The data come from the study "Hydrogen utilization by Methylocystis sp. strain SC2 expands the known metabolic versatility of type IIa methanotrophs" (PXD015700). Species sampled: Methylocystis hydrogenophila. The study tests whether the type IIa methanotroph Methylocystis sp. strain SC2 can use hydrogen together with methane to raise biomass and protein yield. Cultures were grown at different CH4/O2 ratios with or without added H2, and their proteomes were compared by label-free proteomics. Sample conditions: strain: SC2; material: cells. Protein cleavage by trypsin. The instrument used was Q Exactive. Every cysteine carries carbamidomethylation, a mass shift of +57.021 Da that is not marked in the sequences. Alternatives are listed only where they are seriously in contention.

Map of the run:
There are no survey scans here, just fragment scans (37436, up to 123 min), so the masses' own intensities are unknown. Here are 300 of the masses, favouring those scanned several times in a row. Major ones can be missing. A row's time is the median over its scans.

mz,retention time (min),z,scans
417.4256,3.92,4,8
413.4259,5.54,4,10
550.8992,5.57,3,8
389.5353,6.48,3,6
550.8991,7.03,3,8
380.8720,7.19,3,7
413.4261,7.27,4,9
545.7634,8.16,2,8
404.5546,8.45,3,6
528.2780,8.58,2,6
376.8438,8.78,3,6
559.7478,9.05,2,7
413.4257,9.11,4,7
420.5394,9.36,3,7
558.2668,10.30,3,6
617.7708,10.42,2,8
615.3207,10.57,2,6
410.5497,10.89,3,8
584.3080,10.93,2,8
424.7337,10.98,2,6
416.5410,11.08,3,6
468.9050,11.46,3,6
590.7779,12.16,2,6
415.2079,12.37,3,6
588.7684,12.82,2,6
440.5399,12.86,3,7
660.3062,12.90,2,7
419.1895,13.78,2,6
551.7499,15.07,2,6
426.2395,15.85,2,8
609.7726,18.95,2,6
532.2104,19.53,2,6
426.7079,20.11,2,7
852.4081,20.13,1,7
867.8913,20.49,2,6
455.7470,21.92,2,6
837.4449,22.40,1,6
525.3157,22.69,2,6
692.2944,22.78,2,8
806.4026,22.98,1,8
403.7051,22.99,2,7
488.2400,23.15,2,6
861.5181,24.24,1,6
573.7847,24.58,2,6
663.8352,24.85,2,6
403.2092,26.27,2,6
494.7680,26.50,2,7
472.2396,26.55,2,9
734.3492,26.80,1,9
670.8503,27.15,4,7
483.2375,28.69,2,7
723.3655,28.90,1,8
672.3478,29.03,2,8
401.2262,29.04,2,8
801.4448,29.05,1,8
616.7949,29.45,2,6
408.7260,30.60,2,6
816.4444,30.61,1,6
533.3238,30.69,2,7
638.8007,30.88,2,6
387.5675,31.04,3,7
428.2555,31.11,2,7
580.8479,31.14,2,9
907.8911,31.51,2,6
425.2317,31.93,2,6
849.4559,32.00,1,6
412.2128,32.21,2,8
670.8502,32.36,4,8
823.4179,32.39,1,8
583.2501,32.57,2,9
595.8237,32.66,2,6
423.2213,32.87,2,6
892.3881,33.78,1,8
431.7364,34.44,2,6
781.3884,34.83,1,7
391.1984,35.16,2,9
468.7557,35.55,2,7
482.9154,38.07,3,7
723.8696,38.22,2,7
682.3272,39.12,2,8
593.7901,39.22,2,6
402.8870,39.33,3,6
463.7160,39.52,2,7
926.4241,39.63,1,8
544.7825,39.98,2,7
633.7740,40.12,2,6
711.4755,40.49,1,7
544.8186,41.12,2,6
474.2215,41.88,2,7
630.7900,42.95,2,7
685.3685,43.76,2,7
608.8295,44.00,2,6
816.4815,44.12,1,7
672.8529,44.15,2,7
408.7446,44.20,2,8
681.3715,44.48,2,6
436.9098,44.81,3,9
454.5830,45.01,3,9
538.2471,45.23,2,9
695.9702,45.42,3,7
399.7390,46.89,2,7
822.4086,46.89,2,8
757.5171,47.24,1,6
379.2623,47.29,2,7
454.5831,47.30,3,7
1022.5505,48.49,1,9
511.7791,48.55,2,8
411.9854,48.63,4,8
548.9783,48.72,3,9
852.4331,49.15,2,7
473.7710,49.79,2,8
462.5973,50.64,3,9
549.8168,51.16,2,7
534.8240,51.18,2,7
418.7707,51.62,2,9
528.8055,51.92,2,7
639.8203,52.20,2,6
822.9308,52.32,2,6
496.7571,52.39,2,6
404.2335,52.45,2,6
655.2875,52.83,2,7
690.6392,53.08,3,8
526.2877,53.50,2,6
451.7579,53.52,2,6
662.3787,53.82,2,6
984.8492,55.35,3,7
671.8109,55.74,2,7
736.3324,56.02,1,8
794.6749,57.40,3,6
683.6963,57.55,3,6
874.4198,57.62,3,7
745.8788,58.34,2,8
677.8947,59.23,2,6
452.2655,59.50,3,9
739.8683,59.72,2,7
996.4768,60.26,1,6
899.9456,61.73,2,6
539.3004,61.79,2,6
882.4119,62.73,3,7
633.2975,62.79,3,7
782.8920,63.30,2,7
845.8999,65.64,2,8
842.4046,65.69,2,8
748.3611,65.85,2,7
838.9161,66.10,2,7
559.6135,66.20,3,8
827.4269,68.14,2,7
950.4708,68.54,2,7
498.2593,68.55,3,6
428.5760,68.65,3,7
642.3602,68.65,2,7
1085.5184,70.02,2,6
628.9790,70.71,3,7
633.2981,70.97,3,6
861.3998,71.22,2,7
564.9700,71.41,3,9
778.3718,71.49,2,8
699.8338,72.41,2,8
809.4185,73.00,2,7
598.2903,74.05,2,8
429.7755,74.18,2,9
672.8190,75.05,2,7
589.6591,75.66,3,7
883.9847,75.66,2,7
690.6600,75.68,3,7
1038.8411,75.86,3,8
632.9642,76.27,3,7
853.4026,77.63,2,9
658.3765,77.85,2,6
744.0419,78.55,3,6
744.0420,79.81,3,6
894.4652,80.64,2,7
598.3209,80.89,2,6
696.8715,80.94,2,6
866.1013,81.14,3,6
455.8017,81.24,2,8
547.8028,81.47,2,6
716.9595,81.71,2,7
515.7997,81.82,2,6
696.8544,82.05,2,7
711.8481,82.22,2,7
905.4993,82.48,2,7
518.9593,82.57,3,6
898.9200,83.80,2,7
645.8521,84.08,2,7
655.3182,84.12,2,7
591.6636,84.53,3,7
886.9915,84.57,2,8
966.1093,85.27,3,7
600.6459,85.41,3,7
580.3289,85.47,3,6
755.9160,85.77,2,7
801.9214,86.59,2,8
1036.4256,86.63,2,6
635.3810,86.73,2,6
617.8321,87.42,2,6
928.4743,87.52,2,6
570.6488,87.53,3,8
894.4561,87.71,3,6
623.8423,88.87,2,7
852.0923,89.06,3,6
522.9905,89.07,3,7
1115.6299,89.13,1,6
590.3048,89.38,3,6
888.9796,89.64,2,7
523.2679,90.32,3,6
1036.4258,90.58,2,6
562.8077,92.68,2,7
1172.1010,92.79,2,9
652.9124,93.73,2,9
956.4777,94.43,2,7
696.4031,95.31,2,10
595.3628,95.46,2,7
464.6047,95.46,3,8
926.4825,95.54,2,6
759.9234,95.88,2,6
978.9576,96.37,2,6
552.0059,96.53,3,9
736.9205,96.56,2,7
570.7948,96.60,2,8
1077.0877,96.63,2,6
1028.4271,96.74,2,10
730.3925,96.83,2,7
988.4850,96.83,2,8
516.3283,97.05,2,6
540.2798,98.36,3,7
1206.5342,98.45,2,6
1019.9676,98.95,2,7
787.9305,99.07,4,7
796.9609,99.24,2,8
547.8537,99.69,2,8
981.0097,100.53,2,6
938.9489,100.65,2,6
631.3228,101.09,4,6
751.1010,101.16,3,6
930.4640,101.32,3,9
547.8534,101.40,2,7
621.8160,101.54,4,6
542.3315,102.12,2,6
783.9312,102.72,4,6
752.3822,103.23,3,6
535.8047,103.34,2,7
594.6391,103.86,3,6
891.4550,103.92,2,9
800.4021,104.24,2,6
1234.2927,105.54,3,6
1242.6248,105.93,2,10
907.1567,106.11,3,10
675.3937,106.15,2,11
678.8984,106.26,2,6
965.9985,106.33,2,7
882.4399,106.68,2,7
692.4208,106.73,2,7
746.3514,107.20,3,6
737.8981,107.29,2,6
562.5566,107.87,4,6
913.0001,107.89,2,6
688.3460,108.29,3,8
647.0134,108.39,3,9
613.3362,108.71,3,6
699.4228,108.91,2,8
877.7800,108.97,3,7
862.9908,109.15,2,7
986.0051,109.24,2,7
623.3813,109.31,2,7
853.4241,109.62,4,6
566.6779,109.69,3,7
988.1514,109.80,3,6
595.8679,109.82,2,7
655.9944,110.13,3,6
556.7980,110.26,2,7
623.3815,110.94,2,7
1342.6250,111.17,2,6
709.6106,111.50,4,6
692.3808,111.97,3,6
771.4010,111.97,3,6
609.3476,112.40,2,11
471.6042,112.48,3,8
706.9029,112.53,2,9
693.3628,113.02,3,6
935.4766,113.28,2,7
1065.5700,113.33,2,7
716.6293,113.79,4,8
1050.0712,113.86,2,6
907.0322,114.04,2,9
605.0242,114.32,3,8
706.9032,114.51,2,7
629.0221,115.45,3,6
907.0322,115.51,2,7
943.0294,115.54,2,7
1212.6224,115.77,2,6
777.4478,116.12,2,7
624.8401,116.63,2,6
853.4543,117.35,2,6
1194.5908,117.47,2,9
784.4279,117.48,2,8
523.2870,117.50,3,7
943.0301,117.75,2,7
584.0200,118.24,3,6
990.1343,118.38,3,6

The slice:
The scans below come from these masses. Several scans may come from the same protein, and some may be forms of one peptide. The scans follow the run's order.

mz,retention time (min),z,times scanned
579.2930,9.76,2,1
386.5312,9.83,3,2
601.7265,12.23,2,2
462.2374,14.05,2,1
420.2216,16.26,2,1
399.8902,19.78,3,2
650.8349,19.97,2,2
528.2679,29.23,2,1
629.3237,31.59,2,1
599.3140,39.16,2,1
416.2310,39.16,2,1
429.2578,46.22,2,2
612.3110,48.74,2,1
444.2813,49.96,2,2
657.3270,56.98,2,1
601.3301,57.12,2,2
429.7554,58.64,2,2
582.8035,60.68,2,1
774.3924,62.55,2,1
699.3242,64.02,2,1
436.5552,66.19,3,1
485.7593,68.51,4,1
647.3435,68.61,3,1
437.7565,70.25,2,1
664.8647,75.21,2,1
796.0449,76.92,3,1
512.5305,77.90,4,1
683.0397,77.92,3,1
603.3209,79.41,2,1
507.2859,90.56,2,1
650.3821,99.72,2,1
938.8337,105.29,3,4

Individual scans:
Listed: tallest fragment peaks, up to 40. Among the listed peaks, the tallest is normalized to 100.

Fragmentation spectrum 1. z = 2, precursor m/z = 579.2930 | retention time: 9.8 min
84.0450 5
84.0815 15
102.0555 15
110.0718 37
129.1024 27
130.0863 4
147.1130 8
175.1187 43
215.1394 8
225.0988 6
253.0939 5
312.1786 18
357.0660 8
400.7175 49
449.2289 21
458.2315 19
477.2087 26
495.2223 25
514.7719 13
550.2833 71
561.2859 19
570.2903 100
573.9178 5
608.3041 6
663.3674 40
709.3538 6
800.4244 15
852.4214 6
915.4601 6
Candidates:
1. ELDHITHHR: very high
Annotated peaks: 84.05 [imm E-H2O] | 102.06 [a_1] | 110.07 [imm H] | 175.12 [y_1] | 215.14 [a_2] | 225.10 [int DH-CO] | 253.09 [int DH] | 312.18 [y_2] | 400.72 [y_6^2] | 458.23 [y_7^2] | 477.21 [b_4-H2O] | 495.22 [b_4] | 514.77 [y_8^2] | 550.28 [y_4] | 570.29 [precursor-H2O^2] | 608.30 [b_5] | 663.37 [y_5] | 709.35 [b_6] | 800.42 [y_6] | 915.46 [y_7]

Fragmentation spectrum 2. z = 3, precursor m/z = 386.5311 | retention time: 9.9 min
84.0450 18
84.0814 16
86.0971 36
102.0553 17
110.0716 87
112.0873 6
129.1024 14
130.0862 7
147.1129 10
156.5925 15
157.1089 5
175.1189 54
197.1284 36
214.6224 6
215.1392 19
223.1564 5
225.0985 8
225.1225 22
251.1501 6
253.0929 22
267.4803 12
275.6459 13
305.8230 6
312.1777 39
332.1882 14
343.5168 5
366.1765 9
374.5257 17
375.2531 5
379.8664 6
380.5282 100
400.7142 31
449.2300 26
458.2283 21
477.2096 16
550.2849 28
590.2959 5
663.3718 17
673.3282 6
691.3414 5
The same neutral mass as scan 1, at another charge and at about the same time. The peaks in common include scan 1's y_1, y_2, y_4, y_5, y_6^2 and y_7^2.
Candidates:
1. ELDHITHHR: very high
Annotated peaks: 84.05 [imm E-H2O] | 86.10 [imm L/I] | 102.06 [a_1] | 110.07 [imm H] | 112.09 [imm R-NH3] | 156.59 [y_2^2] | 157.11 [y_1-H2O] | 175.12 [y_1] | 215.14 [a_2] | 223.16 [int HI-CO] | 225.10 [int DH-CO] | 225.12 [y_3^2] | 251.15 [int HI] | 253.09 [int DH] | 267.48 [y_6^3] | 275.65 [y_4^2] | 305.82 [y_7^3] | 312.18 [y_2] | 332.19 [y_5^2] | 343.52 [y_8^3] | 366.18 [int LDH] | 380.53 [precursor-H2O^3] | 400.71 [y_6^2] | 458.23 [y_7^2] | 477.21 [b_4-H2O] | 550.28 [y_4] | 590.30 [b_5-H2O] | 663.37 [y_5] | 691.34 [b_6-H2O]

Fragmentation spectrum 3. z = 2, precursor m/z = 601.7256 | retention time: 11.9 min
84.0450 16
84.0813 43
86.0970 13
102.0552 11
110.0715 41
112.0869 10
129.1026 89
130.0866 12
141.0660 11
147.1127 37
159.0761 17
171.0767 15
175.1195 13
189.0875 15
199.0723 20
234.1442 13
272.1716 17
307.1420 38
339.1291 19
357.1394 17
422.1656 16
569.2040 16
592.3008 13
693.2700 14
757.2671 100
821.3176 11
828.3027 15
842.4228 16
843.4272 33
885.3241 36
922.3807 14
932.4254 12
Candidates:
1. ESTGAGMM[Oxidation]DCK: high
2. ESTGAGM[Oxidation]MDCK: very low
Positional isomers that this scan does not fully resolve.
Annotated peaks for the leading candidate: 84.05 [imm E-H2O] | 84.08 [imm K-NH3] | 102.06 [a_1] | 129.10 [y_1-H2O] | 130.09 [y_1-NH3] | 141.07 [int TG-H2O] | 147.11 [y_1] | 159.08 [int TG] | 189.09 [a_2] | 199.07 [b_2-H2O] | 307.14 [y_2] | 357.14 [b_4-H2O] | 422.17 [y_3] | 569.20 [y_4] | 693.27 [y_6-CH4SO] | 757.27 [y_6] | 828.30 [y_7] | 885.32 [y_8]

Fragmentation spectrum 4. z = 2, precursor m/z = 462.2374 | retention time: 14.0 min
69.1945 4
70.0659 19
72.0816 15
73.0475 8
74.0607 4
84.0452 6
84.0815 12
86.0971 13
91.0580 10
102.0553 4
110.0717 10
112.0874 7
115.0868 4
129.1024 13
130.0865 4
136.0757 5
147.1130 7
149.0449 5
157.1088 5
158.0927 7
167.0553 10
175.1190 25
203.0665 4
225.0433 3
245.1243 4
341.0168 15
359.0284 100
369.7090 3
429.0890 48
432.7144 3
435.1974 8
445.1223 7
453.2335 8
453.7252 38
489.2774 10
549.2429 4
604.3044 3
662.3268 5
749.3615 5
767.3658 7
Candidates:
1. RYDNLSR: very high
Annotated peaks: 86.10 [imm L/I] | 112.09 [imm R-NH3] | 136.08 [imm Y] | 157.11 [y_1-H2O] | 158.09 [y_1-NH3] | 175.12 [y_1] | 245.12 [y_2-NH3] | 435.20 [b_3] | 453.23 [precursor-H2O^2] | 453.73 [precursor-NH3^2] | 489.28 [y_4] | 549.24 [b_4] | 604.30 [y_5] | 662.33 [b_5] | 749.36 [b_6] | 767.37 [y_6]

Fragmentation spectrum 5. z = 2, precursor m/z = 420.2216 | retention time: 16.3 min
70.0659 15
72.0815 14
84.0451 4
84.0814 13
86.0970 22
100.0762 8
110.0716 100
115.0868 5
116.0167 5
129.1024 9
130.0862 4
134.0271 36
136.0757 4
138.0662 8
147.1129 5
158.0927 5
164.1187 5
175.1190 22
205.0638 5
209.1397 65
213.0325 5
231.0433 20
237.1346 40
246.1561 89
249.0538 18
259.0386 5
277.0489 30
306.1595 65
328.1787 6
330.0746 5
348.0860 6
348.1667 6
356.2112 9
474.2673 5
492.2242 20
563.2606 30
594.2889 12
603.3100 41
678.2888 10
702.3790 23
Candidates:
1. HVLEN[Deamidated]AR: high
Annotated peaks: 72.08 [imm V] | 84.05 [imm E-H2O] | 86.10 [imm L/I] | 110.07 [imm H] | 158.09 [y_1-NH3] | 175.12 [y_1] | 209.14 [a_2] | 237.13 [b_2] | 246.16 [y_2] | 594.29 [b_5] | 603.31 [y_5] | 702.38 [y_6]

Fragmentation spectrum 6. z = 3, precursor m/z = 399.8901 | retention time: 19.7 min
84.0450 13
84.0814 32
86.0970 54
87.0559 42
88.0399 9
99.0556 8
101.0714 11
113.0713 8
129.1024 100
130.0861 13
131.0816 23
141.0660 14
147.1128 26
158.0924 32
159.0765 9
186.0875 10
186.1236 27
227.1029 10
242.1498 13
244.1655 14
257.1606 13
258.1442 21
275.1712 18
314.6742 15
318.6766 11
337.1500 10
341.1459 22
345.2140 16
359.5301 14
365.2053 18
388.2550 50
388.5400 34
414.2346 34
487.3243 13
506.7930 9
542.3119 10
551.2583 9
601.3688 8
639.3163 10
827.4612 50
Candidates:
1. NAGKPENVLQK: very high
Annotated peaks: 84.05 [imm E-H2O] | 84.08 [imm K-NH3] | 86.10 [imm L/I] | 87.06 [a_1] | 101.07 [imm Q] | 129.10 [y_1-H2O] | 130.09 [y_1-NH3] | 147.11 [y_1] | 158.09 [a_2] | 186.09 [b_2] | 186.12 [int GK] | 227.10 [int PE] | 242.15 [int LQ] | 244.17 [y_4^2] | 257.16 [y_2-H2O] | 258.14 [y_2-NH3] | 275.17 [y_2] | 341.15 [int PEN] | 388.26 [y_3] | 414.23 [y_7^2] | 487.32 [y_4] | 506.79 [y_9^2] | 542.31 [y_10^2] | 601.37 [y_5] | 827.46 [y_7]

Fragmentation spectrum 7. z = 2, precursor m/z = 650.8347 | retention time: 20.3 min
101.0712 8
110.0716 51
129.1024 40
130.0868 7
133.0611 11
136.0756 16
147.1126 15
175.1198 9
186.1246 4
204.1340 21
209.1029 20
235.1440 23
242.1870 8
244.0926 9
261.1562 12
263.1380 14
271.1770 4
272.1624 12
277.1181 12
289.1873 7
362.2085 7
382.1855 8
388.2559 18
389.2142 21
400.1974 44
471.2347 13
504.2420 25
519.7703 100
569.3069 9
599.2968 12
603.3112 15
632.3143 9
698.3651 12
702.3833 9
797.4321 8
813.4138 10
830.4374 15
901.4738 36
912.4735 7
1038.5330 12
Candidates:
1. YVHAQVVDGQGK: very high
Annotated peaks: 101.07 [imm Q] | 110.07 [imm H] | 129.10 [y_1-H2O] | 130.09 [y_1-NH3] | 136.08 [imm Y] | 147.11 [y_1] | 186.12 [y_2-H2O] | 204.13 [y_2] | 209.10 [int HA] | 235.14 [a_2] | 263.14 [b_2] | 382.19 [b_3-H2O] | 389.21 [y_4] | 400.20 [b_3] | 471.23 [b_4] | 504.24 [y_5] | 519.77 [y_10^2] | 569.31 [y_11^2] | 599.30 [b_5] | 603.31 [y_6] | 698.37 [b_6] | 702.38 [y_7] | 797.43 [b_7] | 813.41 [y_8-NH3] | 830.44 [y_8] | 901.47 [y_9] | 1038.53 [y_10]

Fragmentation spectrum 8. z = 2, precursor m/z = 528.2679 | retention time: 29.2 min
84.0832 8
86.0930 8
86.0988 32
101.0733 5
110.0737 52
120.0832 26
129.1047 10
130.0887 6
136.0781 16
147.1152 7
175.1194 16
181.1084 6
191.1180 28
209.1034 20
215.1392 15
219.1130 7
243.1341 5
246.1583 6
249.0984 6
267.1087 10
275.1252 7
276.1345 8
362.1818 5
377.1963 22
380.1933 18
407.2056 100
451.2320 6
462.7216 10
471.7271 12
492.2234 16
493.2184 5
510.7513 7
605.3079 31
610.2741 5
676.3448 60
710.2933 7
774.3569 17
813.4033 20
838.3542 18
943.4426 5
Candidates:
1. LEHAIDAMR: very high
Annotated peaks: 110.07 [imm H] | 175.12 [y_1] | 181.11 [int HA-CO] | 209.10 [int HA] | 215.14 [a_2] | 243.13 [b_2] | 249.10 [int EH-H2O] | 267.11 [int EH] | 362.18 [b_3-H2O] | 377.20 [y_3] | 380.19 [b_3] | 407.21 [y_7^2] | 451.23 [b_4] | 462.72 [y_8-H2O^2] | 471.73 [y_8^2] | 492.22 [y_4] | 605.31 [y_5] | 676.34 [y_6] | 813.40 [y_7]

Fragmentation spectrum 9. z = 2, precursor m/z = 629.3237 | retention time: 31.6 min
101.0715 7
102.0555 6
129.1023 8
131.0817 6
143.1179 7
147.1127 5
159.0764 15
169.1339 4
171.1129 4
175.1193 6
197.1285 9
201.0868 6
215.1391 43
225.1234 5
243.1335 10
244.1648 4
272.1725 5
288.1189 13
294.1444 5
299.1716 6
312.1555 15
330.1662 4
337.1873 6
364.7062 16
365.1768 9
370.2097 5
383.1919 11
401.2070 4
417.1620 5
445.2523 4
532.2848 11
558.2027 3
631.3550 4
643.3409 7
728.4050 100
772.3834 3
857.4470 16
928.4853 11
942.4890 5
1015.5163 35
Candidates:
1. EISAEPVSAQAR: very high
Annotated peaks: 101.07 [imm Q] | 102.06 [a_1] | 131.08 [int SA-CO] | 159.08 [int SA] | 169.13 [int PV-CO] | 175.12 [y_1] | 197.13 [int PV] | 201.09 [int AE] | 215.14 [a_2] | 225.12 [b_2-H2O] | 243.13 [b_2] | 288.12 [int SAE] | 312.16 [b_3-H2O] | 330.17 [b_3] | 364.71 [y_7^2] | 383.19 [b_4-H2O] | 401.21 [b_4] | 445.25 [y_4] | 532.28 [y_5] | 631.36 [y_6] | 728.41 [y_7] | 857.45 [y_8] | 928.49 [y_9] | 1015.52 [y_10]

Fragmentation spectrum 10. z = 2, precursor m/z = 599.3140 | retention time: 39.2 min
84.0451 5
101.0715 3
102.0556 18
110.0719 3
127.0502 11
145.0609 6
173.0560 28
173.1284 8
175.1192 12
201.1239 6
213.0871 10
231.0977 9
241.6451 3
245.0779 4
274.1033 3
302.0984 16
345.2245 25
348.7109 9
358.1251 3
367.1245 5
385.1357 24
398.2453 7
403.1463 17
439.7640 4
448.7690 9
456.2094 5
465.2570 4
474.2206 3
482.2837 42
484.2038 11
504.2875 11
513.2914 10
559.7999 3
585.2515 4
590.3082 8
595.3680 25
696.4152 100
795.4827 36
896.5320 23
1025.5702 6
Candidates: no reliable match

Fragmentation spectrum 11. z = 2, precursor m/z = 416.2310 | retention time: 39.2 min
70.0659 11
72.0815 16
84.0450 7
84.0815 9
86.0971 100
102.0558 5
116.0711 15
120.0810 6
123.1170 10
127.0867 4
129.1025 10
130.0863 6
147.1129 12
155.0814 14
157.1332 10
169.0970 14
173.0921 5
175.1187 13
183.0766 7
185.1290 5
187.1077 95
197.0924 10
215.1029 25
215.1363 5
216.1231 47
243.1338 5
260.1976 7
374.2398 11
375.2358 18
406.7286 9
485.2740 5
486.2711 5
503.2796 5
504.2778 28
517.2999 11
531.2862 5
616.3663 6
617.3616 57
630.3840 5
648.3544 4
Candidates:
1. DVLETVR: high
Annotated peaks: 72.08 [imm V] | 84.05 [imm E-H2O] | 86.10 [imm L/I] | 102.06 [imm E] | 175.12 [y_1] | 187.11 [a_2] | 197.09 [b_2-H2O] | 215.10 [b_2] | 243.13 [int LE] | 375.24 [y_3] | 486.27 [y_4-H2O] | 504.28 [y_4] | 617.36 [y_5]

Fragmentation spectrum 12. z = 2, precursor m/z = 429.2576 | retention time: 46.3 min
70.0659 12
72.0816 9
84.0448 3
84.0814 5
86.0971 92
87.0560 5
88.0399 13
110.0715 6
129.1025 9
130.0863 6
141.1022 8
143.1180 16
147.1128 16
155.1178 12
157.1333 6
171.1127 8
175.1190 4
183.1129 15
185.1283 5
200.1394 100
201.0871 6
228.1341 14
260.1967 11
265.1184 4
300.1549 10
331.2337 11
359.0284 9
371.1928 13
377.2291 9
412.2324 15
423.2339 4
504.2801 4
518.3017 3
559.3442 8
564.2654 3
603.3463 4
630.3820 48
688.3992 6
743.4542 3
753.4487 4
Candidates:
1. NIAEVALK: very high
Annotated peaks: 72.08 [imm V] | 84.04 [imm E-H2O] | 84.08 [imm K-NH3] | 86.10 [imm L/I] | 87.06 [a_1] | 129.10 [y_1-H2O] | 130.09 [y_1-NH3] | 143.12 [int VA-CO] | 147.11 [y_1] | 157.13 [int IA-CO] | 171.11 [int VA] | 185.13 [int IA] | 200.14 [a_2] | 201.09 [int AE] | 228.13 [b_2] | 260.20 [y_2] | 300.15 [int AEV] | 331.23 [y_3] | 371.19 [int AEVA] | 559.34 [y_5] | 630.38 [y_6]

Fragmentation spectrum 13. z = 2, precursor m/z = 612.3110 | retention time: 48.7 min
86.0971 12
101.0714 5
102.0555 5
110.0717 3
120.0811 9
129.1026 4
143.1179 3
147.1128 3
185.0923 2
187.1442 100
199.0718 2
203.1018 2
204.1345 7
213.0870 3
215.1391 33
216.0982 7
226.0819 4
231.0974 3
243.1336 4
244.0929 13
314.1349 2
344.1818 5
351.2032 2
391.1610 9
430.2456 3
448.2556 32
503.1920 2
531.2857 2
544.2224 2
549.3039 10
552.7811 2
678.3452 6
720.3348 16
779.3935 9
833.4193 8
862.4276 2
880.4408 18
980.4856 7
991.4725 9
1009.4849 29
Candidates:
1. TLETTETPFGK: very high
Annotated peaks: 86.10 [imm L/I] | 102.06 [imm E] | 120.08 [imm F] | 129.10 [y_1-H2O] | 147.11 [y_1] | 185.09 [int TT-H2O] | 187.14 [a_2] | 203.10 [int TT] | 204.13 [y_2] | 213.09 [int ET-H2O] | 215.14 [b_2] | 231.10 [int ET] | 243.13 [int LE] | 344.18 [b_3] | 351.20 [y_3] | 430.25 [y_4-H2O] | 448.26 [y_4] | 549.30 [y_5] | 552.78 [y_10-H2O^2] | 678.35 [y_6] | 779.39 [y_7] | 862.43 [y_8-H2O] | 880.44 [y_8] | 991.47 [y_9-H2O] | 1009.48 [y_9]
Further peaks fit a co-eluting peptide: NEFIGGCDIAK/2 at m/z 612.29, with 244.09 [b_2] | 391.16 [b_3] | 720.33 [y_7] | 833.42 [y_8] | 980.49 [y_9]

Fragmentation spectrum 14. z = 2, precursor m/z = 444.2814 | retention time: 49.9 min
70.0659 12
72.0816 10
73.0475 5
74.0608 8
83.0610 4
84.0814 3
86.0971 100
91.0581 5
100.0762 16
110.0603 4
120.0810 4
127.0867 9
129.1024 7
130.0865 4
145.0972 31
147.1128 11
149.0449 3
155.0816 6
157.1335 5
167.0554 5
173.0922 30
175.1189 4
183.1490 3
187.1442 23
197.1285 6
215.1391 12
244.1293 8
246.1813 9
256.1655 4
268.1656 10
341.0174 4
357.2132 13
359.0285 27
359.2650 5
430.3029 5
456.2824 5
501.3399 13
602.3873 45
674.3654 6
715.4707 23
Candidates:
1. ATITAALVK: very high
Annotated peaks: 72.08 [imm V] | 74.06 [imm T] | 84.08 [imm K-NH3] | 86.10 [imm L/I] | 129.10 [y_1-H2O] | 130.09 [y_1-NH3] | 145.10 [a_2] | 147.11 [y_1] | 155.08 [b_2-H2O] | 173.09 [b_2] | 187.14 [int TI-CO] | 197.13 [int TI-H2O] | 215.14 [int TI] | 244.13 [int TAA] | 246.18 [y_2] | 256.17 [int AAL] | 268.17 [b_3-H2O] | 357.21 [int ITAA] | 359.27 [y_3] | 430.30 [y_4] | 501.34 [y_5] | 602.39 [y_6] | 715.47 [y_7]

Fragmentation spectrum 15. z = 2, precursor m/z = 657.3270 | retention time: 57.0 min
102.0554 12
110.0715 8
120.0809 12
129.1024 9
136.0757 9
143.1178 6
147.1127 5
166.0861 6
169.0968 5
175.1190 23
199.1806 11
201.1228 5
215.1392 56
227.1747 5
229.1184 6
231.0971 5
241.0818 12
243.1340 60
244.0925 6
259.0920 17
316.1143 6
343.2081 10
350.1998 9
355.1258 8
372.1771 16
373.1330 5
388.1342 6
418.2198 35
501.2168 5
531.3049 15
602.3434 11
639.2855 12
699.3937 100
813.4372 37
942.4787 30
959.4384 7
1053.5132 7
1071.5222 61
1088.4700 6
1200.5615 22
Candidates:
1. IEEENPALGWR: very high
Annotated peaks: 102.06 [imm E] | 169.10 [int PA] | 175.12 [y_1] | 215.14 [a_2] | 231.10 [int EE-CO] | 241.08 [int EE-H2O] | 243.13 [b_2] | 244.09 [int EN] | 259.09 [int EE] | 350.20 [y_6^2] | 355.13 [int EEN-H2O] | 372.18 [b_3] | 373.13 [int EEN] | 388.13 [int EEE] | 418.22 [y_3] | 501.22 [b_4] | 531.30 [y_4] | 602.34 [y_5] | 699.39 [y_6] | 813.44 [y_7] | 942.48 [y_8] | 1053.51 [y_9-H2O] | 1071.52 [y_9] | 1200.56 [y_10]

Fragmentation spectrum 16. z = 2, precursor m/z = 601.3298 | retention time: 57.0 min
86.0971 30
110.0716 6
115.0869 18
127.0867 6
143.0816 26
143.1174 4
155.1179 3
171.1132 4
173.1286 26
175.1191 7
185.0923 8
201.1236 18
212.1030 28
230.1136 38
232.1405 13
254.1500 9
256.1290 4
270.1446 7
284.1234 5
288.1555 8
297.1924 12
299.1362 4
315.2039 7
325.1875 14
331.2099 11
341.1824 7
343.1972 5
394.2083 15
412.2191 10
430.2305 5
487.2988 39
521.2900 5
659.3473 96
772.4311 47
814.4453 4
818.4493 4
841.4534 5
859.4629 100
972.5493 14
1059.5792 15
Candidates:
1. AASLTVGDGVVGR: very high
Annotated peaks: 86.10 [imm L/I] | 115.09 [a_2] | 143.08 [b_2] | 173.13 [int SL-CO] | 175.12 [y_1] | 201.12 [int SL] | 212.10 [b_3-H2O] | 230.11 [b_3] | 232.14 [y_2] | 315.20 [a_4] | 325.19 [b_4-H2O] | 331.21 [y_3] | 343.20 [b_4] | 430.23 [y_9^2] | 487.30 [y_5] | 521.29 [y_11-H2O^2] | 659.35 [y_7] | 841.45 [y_9-H2O] | 859.46 [y_9] | 972.55 [y_10] | 1059.58 [y_11]

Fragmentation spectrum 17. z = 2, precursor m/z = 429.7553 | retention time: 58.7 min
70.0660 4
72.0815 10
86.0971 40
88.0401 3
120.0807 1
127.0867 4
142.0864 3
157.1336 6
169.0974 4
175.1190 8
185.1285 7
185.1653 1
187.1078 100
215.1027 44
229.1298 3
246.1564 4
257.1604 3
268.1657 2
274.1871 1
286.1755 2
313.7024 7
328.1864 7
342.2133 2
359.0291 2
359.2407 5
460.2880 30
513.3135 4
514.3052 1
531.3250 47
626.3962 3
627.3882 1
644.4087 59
Candidates:
1. DVLATLAR: high
Annotated peaks: 72.08 [imm V] | 86.10 [imm L/I] | 88.04 [a_1] | 157.13 [int LA-CO] | 175.12 [y_1] | 185.13 [int LA] | 187.11 [a_2] | 215.10 [b_2] | 229.13 [y_2-NH3] | 246.16 [y_2] | 257.16 [y_5-H2O^2] | 268.17 [int LAT-H2O] | 286.18 [int LAT] | 313.70 [y_6-H2O^2] | 328.19 [b_3] | 342.21 [y_3-NH3] | 359.24 [y_3] | 460.29 [y_4] | 513.31 [y_5-H2O] | 531.33 [y_5] | 626.40 [y_6-H2O] | 627.39 [y_6-NH3] | 644.41 [y_6]

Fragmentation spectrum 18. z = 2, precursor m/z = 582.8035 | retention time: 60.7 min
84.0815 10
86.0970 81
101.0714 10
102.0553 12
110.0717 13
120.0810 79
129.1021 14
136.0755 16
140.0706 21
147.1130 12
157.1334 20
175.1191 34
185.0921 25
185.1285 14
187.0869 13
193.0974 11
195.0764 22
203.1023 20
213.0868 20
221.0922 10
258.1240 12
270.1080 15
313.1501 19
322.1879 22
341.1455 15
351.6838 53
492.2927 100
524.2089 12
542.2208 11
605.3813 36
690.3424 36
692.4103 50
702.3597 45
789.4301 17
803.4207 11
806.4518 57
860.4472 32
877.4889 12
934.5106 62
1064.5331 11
Candidates:
1. ETGANSIGLFR: very high
Annotated peaks: 86.10 [imm L/I] | 102.06 [a_1] | 120.08 [imm F] | 175.12 [y_1] | 203.10 [a_2] | 213.09 [b_2-H2O] | 270.11 [b_3-H2O] | 322.19 [y_2] | 341.15 [b_4-H2O] | 492.29 [y_4] | 542.22 [b_6-H2O] | 605.38 [y_5] | 692.41 [y_6] | 789.43 [y_7-NH3] | 806.45 [y_7] | 877.49 [y_8] | 934.51 [y_9]

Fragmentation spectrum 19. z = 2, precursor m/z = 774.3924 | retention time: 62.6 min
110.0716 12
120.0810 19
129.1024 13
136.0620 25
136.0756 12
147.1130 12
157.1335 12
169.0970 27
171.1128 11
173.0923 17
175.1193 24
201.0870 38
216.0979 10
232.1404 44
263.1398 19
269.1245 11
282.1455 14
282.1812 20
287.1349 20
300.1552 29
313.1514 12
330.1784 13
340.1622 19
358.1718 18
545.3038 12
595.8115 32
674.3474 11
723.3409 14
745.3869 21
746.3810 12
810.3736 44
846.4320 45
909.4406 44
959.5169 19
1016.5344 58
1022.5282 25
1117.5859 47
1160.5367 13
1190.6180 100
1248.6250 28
Candidates:
1. EAVMTGLTAEAAVER: very high
Annotated peaks: 173.09 [a_2] | 175.12 [y_1] | 201.09 [b_2] | 282.15 [b_3-H2O] | 287.13 [y_2-NH3] | 300.16 [b_3] | 545.30 [y_5] | 674.35 [y_6] | 745.39 [y_7] | 846.43 [y_8] | 959.52 [y_9] | 1016.53 [y_10] | 1117.59 [y_11] | 1248.63 [y_12]

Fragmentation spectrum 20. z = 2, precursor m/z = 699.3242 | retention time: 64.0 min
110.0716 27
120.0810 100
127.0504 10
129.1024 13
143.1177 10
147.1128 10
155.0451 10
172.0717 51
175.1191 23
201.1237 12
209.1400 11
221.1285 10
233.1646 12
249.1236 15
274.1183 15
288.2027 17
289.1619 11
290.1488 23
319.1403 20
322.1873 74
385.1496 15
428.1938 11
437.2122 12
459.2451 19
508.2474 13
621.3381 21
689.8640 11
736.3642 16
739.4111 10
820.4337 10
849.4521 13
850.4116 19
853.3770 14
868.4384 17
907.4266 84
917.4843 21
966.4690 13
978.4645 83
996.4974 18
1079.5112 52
Candidates:
1. GNFTAGNDLADFR: very high
Annotated peaks: 120.08 [imm F] | 155.05 [b_2-NH3] | 172.07 [b_2] | 175.12 [y_1] | 221.13 [int FT-CO] | 249.12 [int FT] | 319.14 [b_3] | 322.19 [y_2] | 437.21 [y_3] | 508.25 [y_4] | 621.34 [y_5] | 736.36 [y_6] | 850.41 [y_7] | 907.43 [y_8] | 978.46 [y_9] | 1079.51 [y_10]

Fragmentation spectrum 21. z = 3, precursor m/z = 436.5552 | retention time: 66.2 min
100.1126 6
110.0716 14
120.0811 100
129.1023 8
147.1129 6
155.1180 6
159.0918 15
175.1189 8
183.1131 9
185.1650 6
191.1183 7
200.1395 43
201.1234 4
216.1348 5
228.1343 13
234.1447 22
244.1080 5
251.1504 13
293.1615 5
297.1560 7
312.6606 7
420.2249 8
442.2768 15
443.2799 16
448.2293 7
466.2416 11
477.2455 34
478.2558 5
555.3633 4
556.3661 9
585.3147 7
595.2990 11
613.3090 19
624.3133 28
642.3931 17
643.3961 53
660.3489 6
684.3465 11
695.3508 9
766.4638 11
Candidates:
1. LHGASFAFGWSK: very high
Annotated peaks: 110.07 [imm H] | 120.08 [imm F] | 129.10 [y_1-H2O] | 147.11 [y_1] | 159.09 [imm W] | 216.13 [y_2-H2O] | 234.14 [y_2] | 244.11 [int GW] | 251.15 [b_2] | 312.66 [y_5^2] | 420.22 [y_3] | 448.23 [b_5-H2O] | 466.24 [b_5] | 477.25 [y_4] | 585.31 [a_6] | 595.30 [b_6-H2O] | 613.31 [b_6] | 624.31 [y_5] | 684.35 [b_7] | 695.35 [y_6]

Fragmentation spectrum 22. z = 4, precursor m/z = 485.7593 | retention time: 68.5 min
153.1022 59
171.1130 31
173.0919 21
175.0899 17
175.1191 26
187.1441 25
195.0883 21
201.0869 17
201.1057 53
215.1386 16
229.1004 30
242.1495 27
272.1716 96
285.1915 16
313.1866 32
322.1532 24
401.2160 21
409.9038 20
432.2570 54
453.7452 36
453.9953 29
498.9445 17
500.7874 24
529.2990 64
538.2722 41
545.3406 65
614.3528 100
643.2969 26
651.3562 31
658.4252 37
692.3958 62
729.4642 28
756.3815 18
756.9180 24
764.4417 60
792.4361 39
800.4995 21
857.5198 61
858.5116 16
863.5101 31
Candidates:
1. GAPMAEGVGLGHVLLHEPR: very high
Annotated peaks: 173.09 [int AE-CO] | 175.12 [y_1] | 195.09 [int GH] | 201.09 [int AE] | 201.11 [int PM-CO] | 229.10 [int PM] | 272.17 [y_2] | 401.22 [y_3] | 409.90 [y_11^3] | 432.26 [y_7^2] | 453.75 [y_17^4] | 454.00 [y_17^4 13C] | 500.79 [y_8^2] | 529.30 [y_9^2] | 538.27 [y_4] | 614.35 [y_11^2] | 651.36 [y_5] | 692.40 [y_13^2] | 756.92 [y_14^2] | 764.44 [y_6] | 792.44 [y_15^2] | 863.51 [y_7]
Further peaks fit a co-eluting peptide: IGAAILGLSR/2 at m/z 485.81, with 171.11 [b_2] | 242.15 [b_3] | 313.19 [b_4] | 545.34 [y_5] | 658.43 [y_6] | 729.46 [y_7] | 800.50 [y_8] | 857.52 [y_9]

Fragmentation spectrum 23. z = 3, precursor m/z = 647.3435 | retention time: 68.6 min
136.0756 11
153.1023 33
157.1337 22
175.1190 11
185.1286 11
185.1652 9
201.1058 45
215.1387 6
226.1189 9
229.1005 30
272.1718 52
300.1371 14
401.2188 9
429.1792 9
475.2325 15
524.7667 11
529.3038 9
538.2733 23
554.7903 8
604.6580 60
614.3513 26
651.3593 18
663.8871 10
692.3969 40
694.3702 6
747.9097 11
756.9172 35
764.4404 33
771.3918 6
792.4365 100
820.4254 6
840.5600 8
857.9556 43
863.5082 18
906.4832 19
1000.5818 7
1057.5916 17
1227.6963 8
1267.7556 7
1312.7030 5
The same neutral mass as scan 22, in a different charge state and at about the same time. Shared peaks include scan 22's y_5, y_6, y_7, y_9^2, y_11^2, y_13^2, y_14^2 and y_15^2.
Candidates:
1. GAPMAEGVGLGHVLLHEPR: very high
Annotated peaks: 175.12 [y_1] | 201.11 [int PM-CO] | 226.12 [b_3] | 229.10 [int PM] | 272.17 [y_2] | 300.14 [int APM] | 401.22 [y_3] | 429.18 [int PMAE] | 529.30 [y_9^2] | 538.27 [y_4] | 604.66 [y_17^3] | 614.35 [y_11^2] | 651.36 [y_5] | 663.89 [y_12^2] | 692.40 [y_13^2] | 747.91 [y_14-H2O^2] | 756.92 [y_14^2] | 764.44 [y_6] | 792.44 [y_15^2] | 857.96 [y_16^2] | 863.51 [y_7] | 906.48 [y_17^2] | 1057.59 [y_9] | 1227.70 [y_11]

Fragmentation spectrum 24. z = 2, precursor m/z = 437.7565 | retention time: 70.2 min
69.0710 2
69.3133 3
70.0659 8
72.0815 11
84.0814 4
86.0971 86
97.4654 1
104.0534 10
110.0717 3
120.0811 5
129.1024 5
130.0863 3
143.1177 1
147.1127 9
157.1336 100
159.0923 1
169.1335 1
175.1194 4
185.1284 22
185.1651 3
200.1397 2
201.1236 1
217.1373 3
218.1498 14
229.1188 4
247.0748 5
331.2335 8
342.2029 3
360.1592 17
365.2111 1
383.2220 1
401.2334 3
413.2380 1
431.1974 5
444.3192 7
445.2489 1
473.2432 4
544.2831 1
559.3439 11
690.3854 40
Candidates:
1. AIMDILAK: very high
Annotated peaks: 84.08 [imm K-NH3] | 86.10 [imm L/I] | 104.05 [imm M] | 129.10 [y_1-H2O] | 130.09 [y_1-NH3] | 147.11 [y_1] | 157.13 [a_2] | 185.13 [b_2] | 200.14 [y_2-H2O] | 201.12 [y_2-NH3] | 218.15 [y_2] | 229.12 [int DI] | 247.07 [int MD] | 331.23 [y_3] | 342.20 [int DIL] | 360.16 [int IMD] | 413.24 [int DILA] | 431.20 [b_4] | 444.32 [y_4] | 473.24 [int IMDI] | 544.28 [b_5] | 559.34 [y_5] | 690.39 [y_6]

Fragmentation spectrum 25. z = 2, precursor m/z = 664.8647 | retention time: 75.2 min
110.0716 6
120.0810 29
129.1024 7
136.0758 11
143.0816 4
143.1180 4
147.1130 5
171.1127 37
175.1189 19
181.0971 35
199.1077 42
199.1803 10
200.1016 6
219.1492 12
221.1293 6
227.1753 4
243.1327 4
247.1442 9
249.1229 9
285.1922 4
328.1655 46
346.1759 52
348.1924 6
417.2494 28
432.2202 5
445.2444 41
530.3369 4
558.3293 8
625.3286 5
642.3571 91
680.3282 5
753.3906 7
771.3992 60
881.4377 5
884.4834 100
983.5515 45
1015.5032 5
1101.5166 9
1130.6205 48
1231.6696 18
Candidates:
1. PTFVIEPIGAER: very high
Annotated peaks: 120.08 [imm F] | 171.11 [a_2] | 175.12 [y_1] | 181.10 [b_2-H2O] | 199.11 [b_2] | 219.15 [int FV-CO] | 221.13 [int TF-CO] | 243.13 [int IE] | 247.14 [int FV] | 249.12 [int TF] | 328.17 [b_3-H2O] | 346.18 [b_3] | 348.19 [int TFV] | 417.25 [a_4] | 432.22 [y_4] | 445.24 [b_4] | 530.34 [a_5] | 558.33 [b_5] | 625.33 [y_6-NH3] | 642.36 [y_6] | 753.39 [y_7-H2O] | 771.40 [y_7] | 884.48 [y_8] | 983.55 [y_9] | 1130.62 [y_10] | 1231.67 [y_11]

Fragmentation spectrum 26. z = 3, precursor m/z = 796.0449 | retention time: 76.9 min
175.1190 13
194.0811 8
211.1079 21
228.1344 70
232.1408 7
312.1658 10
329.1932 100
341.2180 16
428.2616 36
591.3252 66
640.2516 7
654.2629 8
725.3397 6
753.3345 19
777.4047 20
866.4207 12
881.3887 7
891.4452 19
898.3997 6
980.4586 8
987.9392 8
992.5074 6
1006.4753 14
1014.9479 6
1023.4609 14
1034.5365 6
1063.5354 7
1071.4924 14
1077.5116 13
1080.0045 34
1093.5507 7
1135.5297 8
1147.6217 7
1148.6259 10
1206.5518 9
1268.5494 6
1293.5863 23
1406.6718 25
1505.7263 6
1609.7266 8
Candidates:
1. VQLACGDHVLSEADNWYVPGR: very high
Annotated peaks: 175.12 [y_1] | 211.11 [b_2-NH3] | 228.13 [b_2] | 232.14 [y_2] | 312.17 [y_3-NH3] | 329.19 [y_3] | 341.22 [b_3] | 428.26 [y_4] | 591.33 [y_5] | 777.40 [y_6] | 881.39 [b_8] | 891.45 [y_7] | 898.40 [b_16^2] | 980.46 [b_9] | 987.94 [y_17^2] | 1006.48 [y_8] | 1014.95 [y_18-NH3^2] | 1023.46 [y_18^2] | 1071.49 [y_19-NH3^2] | 1077.51 [y_9] | 1080.00 [y_19^2] | 1093.55 [b_10] | 1206.55 [y_10] | 1293.59 [y_11] | 1406.67 [y_12] | 1505.73 [y_13] | 1609.73 [b_15]

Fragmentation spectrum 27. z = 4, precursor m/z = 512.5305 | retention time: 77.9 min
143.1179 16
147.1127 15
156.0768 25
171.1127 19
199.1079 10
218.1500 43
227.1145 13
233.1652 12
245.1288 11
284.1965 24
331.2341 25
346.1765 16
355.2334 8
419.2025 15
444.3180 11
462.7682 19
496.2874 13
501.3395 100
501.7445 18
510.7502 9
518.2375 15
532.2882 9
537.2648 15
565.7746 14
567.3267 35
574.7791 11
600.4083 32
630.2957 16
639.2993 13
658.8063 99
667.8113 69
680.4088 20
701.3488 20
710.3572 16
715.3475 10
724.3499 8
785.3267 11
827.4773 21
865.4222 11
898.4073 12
Candidates:
1. EAVHLTTMHAGEGLVGLIAK: very high
Annotated peaks: 143.12 [int AV-CO] | 147.11 [y_1] | 171.11 [int AV] | 218.15 [y_2] | 284.20 [int GLI] | 331.23 [y_3] | 355.23 [int GLIA] | 419.20 [b_4-H2O] | 444.32 [y_4] | 501.34 [y_5] | 501.74 [b_9-H2O^2] | 510.75 [b_9^2] | 532.29 [b_5-H2O] | 537.26 [b_10-H2O^2] | 565.77 [b_11-H2O^2] | 574.78 [b_11^2] | 600.41 [y_6] | 630.30 [b_12-H2O^2] | 639.30 [b_12^2] | 658.81 [b_13-H2O^2] | 667.81 [b_13^2] | 715.35 [b_14-H2O^2] | 724.35 [b_14^2] | 865.42 [b_8-H2O]

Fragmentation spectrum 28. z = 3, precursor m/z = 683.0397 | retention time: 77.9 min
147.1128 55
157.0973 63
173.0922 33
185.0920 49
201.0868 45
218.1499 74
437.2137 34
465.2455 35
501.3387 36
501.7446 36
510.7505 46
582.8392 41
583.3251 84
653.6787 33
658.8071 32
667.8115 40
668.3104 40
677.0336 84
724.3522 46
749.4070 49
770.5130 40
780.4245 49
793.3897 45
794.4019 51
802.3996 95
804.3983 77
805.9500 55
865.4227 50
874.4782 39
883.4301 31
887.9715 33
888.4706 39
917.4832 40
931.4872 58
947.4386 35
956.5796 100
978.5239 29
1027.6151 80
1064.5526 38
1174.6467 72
The same neutral mass as scan 27, at another charge and at about the same time. Recurring here: scan 27's b_9^2, b_13^2, b_14^2, y_1, y_2 and y_5.
Candidates:
1. EAVHLTTMHAGEGLVGLIAK: very high
Annotated peaks: 147.11 [y_1] | 157.10 [int VG] | 173.09 [a_2] | 201.09 [b_2] | 218.15 [y_2] | 437.21 [b_4] | 501.34 [y_5] | 501.74 [b_9-H2O^2] | 510.75 [b_9^2] | 582.84 [y_12^2] | 583.33 [y_17^3] | 658.81 [b_13-H2O^2] | 667.81 [b_13^2] | 668.31 [b_13^2 13C] | 677.03 [precursor-H2O^3] | 724.35 [b_14^2] | 749.41 [y_15^2] | 770.51 [y_8] | 793.39 [b_16-H2O^2] | 802.40 [b_16^2] | 805.95 [y_16^2] | 865.42 [b_8-H2O] | 874.48 [y_17^2] | 883.43 [b_8] | 956.58 [y_10] | 1027.62 [y_11]

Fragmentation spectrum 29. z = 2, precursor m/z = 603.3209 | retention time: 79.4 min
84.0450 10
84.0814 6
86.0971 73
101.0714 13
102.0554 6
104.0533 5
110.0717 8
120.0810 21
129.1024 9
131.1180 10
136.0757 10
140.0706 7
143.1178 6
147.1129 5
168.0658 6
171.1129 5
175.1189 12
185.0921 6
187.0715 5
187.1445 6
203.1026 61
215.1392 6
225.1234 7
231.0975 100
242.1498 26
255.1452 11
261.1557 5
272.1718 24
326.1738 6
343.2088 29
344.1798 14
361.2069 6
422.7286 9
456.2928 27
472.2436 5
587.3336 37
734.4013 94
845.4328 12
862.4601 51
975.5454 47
Candidates:
1. TELQFMLAPR: very high
Annotated peaks: 84.05 [imm E-H2O] | 86.10 [imm L/I] | 101.07 [imm Q] | 102.06 [imm E] | 104.05 [imm M] | 120.08 [imm F] | 175.12 [y_1] | 203.10 [a_2] | 231.10 [b_2] | 242.15 [int LQ] | 255.15 [y_2-NH3] | 272.17 [y_2] | 326.17 [b_3-H2O] | 343.21 [y_3] | 344.18 [b_3] | 456.29 [y_4] | 472.24 [b_4] | 587.33 [y_5] | 734.40 [y_6] | 862.46 [y_7] | 975.55 [y_8]

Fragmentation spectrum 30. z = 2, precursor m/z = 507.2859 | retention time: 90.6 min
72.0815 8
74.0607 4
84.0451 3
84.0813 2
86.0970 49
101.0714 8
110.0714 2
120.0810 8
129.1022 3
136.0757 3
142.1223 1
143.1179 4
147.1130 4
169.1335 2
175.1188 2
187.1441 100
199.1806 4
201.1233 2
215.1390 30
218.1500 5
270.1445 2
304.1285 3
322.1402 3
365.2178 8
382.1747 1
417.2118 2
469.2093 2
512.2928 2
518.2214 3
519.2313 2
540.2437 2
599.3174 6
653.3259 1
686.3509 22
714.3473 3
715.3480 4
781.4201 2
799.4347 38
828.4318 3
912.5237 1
Candidates:
1. TLLSSFFAK: very high
Annotated peaks: 74.06 [a_1] | 84.08 [imm K-NH3] | 86.10 [imm L/I] | 120.08 [imm F] | 129.10 [y_1-H2O] | 147.11 [y_1] | 187.14 [a_2] | 201.12 [y_2-NH3] | 215.14 [b_2] | 218.15 [y_2] | 304.13 [int SSF-H2O] | 322.14 [int SSF] | 365.22 [y_3] | 382.17 [int SFF] | 469.21 [int SSFF] | 599.32 [y_5] | 686.35 [y_6] | 781.42 [y_7-H2O] | 799.43 [y_7] | 912.52 [y_8]

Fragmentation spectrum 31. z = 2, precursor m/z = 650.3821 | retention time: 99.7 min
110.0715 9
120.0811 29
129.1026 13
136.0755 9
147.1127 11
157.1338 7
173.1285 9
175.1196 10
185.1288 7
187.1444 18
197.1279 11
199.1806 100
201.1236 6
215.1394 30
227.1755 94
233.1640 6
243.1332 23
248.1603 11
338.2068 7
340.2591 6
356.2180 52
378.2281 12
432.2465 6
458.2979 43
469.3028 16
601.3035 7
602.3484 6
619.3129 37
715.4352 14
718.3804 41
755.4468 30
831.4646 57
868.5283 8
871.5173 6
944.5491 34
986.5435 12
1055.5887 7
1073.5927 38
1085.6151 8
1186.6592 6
Candidates:
1. LTVDGVIAVIDGK: high
Annotated peaks: 129.10 [y_1-H2O] | 147.11 [y_1] | 187.14 [a_2] | 197.13 [b_2-H2O] | 215.14 [b_2] | 432.25 [y_4] | 602.35 [y_6] | 715.44 [y_7] | 868.53 [b_9] | 871.52 [y_9] | 986.54 [y_10] | 1085.62 [y_11] | 1186.66 [y_12]

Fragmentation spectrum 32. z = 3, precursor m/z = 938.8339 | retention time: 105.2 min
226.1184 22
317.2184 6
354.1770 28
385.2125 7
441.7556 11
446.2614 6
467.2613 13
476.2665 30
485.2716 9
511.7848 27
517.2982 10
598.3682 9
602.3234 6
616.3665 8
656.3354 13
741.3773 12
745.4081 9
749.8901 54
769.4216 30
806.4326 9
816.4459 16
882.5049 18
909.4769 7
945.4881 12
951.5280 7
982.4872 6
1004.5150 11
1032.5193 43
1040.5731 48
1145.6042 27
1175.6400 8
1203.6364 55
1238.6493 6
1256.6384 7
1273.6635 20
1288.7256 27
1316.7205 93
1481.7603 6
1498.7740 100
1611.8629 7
Candidates: unassigned

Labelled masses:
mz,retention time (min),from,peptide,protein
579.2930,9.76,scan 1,ELDHITHHR,ptsP
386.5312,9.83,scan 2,ELDHITHHR,ptsP
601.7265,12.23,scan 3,ESTGAGMM[Oxidation]DCK (site uncertain),tsf
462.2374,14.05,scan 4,RYDNLSR,ptsP
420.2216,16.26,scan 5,HVLEN[Deamidated]AR,Cobalamin biosynthesis protein CobW (A0A9W6GVV7)
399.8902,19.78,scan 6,NAGKPENVLQK,tsf
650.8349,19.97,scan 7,YVHAQVVDGQGK,tsf
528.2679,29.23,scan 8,LEHAIDAMR,ptsP
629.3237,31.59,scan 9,EISAEPVSAQAR,ptsP
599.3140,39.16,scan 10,no label,-
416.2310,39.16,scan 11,DVLETVR,ptsP
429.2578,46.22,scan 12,NIAEVALK,tsf
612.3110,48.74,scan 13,TLETTETPFGK,Uncharacterized protein (A0A3G8M7J3)
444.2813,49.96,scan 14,ATITAALVK,tsf
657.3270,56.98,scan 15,IEEENPALGWR,ptsP
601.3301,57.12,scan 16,AASLTVGDGVVGR,a variant or close relative of tsf
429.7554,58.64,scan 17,DVLATLAR,tsf
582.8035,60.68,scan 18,ETGANSIGLFR,ptsP
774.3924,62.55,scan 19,EAVMTGLTAEAAVER,ptsP
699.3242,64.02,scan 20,GNFTAGNDLADFR,Enoyl-CoA hydratase (A0ABX6EIQ5)
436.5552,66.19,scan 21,LHGASFAFGWSK,GNAT family N-acetyltransferase (A0ABX6EHS0)
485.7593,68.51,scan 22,GAPMAEGVGLGHVLLHEPR,ptsP
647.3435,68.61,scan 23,GAPMAEGVGLGHVLLHEPR,ptsP
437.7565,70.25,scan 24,AIMDILAK,L-aspartate oxidase (A0A3G8M3X8)
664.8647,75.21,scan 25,PTFVIEPIGAER,GNAT family N-acetyltransferase (A0ABX6EHS0)
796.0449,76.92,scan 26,VQLACGDHVLSEADNWYVPGR,Uncharacterized protein (A0A3G8M7J3)
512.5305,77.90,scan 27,EAVHLTTMHAGEGLVGLIAK,ptsP
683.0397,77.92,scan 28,EAVHLTTMHAGEGLVGLIAK,ptsP
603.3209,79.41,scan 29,TELQFMLAPR,ptsP
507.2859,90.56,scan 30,TLLSSFFAK,GNAT family N-acetyltransferase (A0ABX6EHS0)
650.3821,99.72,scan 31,LTVDGVIAVIDGK,Cobalamin biosynthesis protein CobW (A0A9W6GVV7)
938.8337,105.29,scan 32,no label,-

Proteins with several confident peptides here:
- Scans 1, 2, 4, 8, 9, 11, 15, 18, 19, 22, 23, 27, 28 and 29: 11 peptides of phosphoenolpyruvate--protein phosphotransferase (ptsP, A0A3G8M6V6, Methylocystis rosea). These scans cover residues 17-28, 67-86, 184-202, 220-228, 248-254, 268-282, 463-483, 525-535, 586-594 and 650-656 of its 754 residues.
- Scans 3, 6, 7, 12, 14, 16 and 17: 7 peptides of Elongation factor Ts (tsf, A0ABX6EFK5, Methylocystis rosea) or of its close relatives.
- Scans 5 and 31: 2 peptides of Cobalamin biosynthesis protein CobW (LMG27198_28020, A0A9W6GVV7, Methylocystis echinoides). These scans cover residues 25-31 and 124-136 of its 344 residues.
- Scans 13 and 26: 2 peptides of Uncharacterized protein (EHO51_10175, A0A3G8M7J3, Methylocystis rosea). These scans cover residues 103-123 and 131-141 of its 228 residues.
- Scans 21, 25 and 30: 3 peptides of GNAT family N-acetyltransferase (F7D13_02560, A0ABX6EHS0, Methylocystis rosea). These scans cover residues 2-22 and 29-40 of its 162 residues.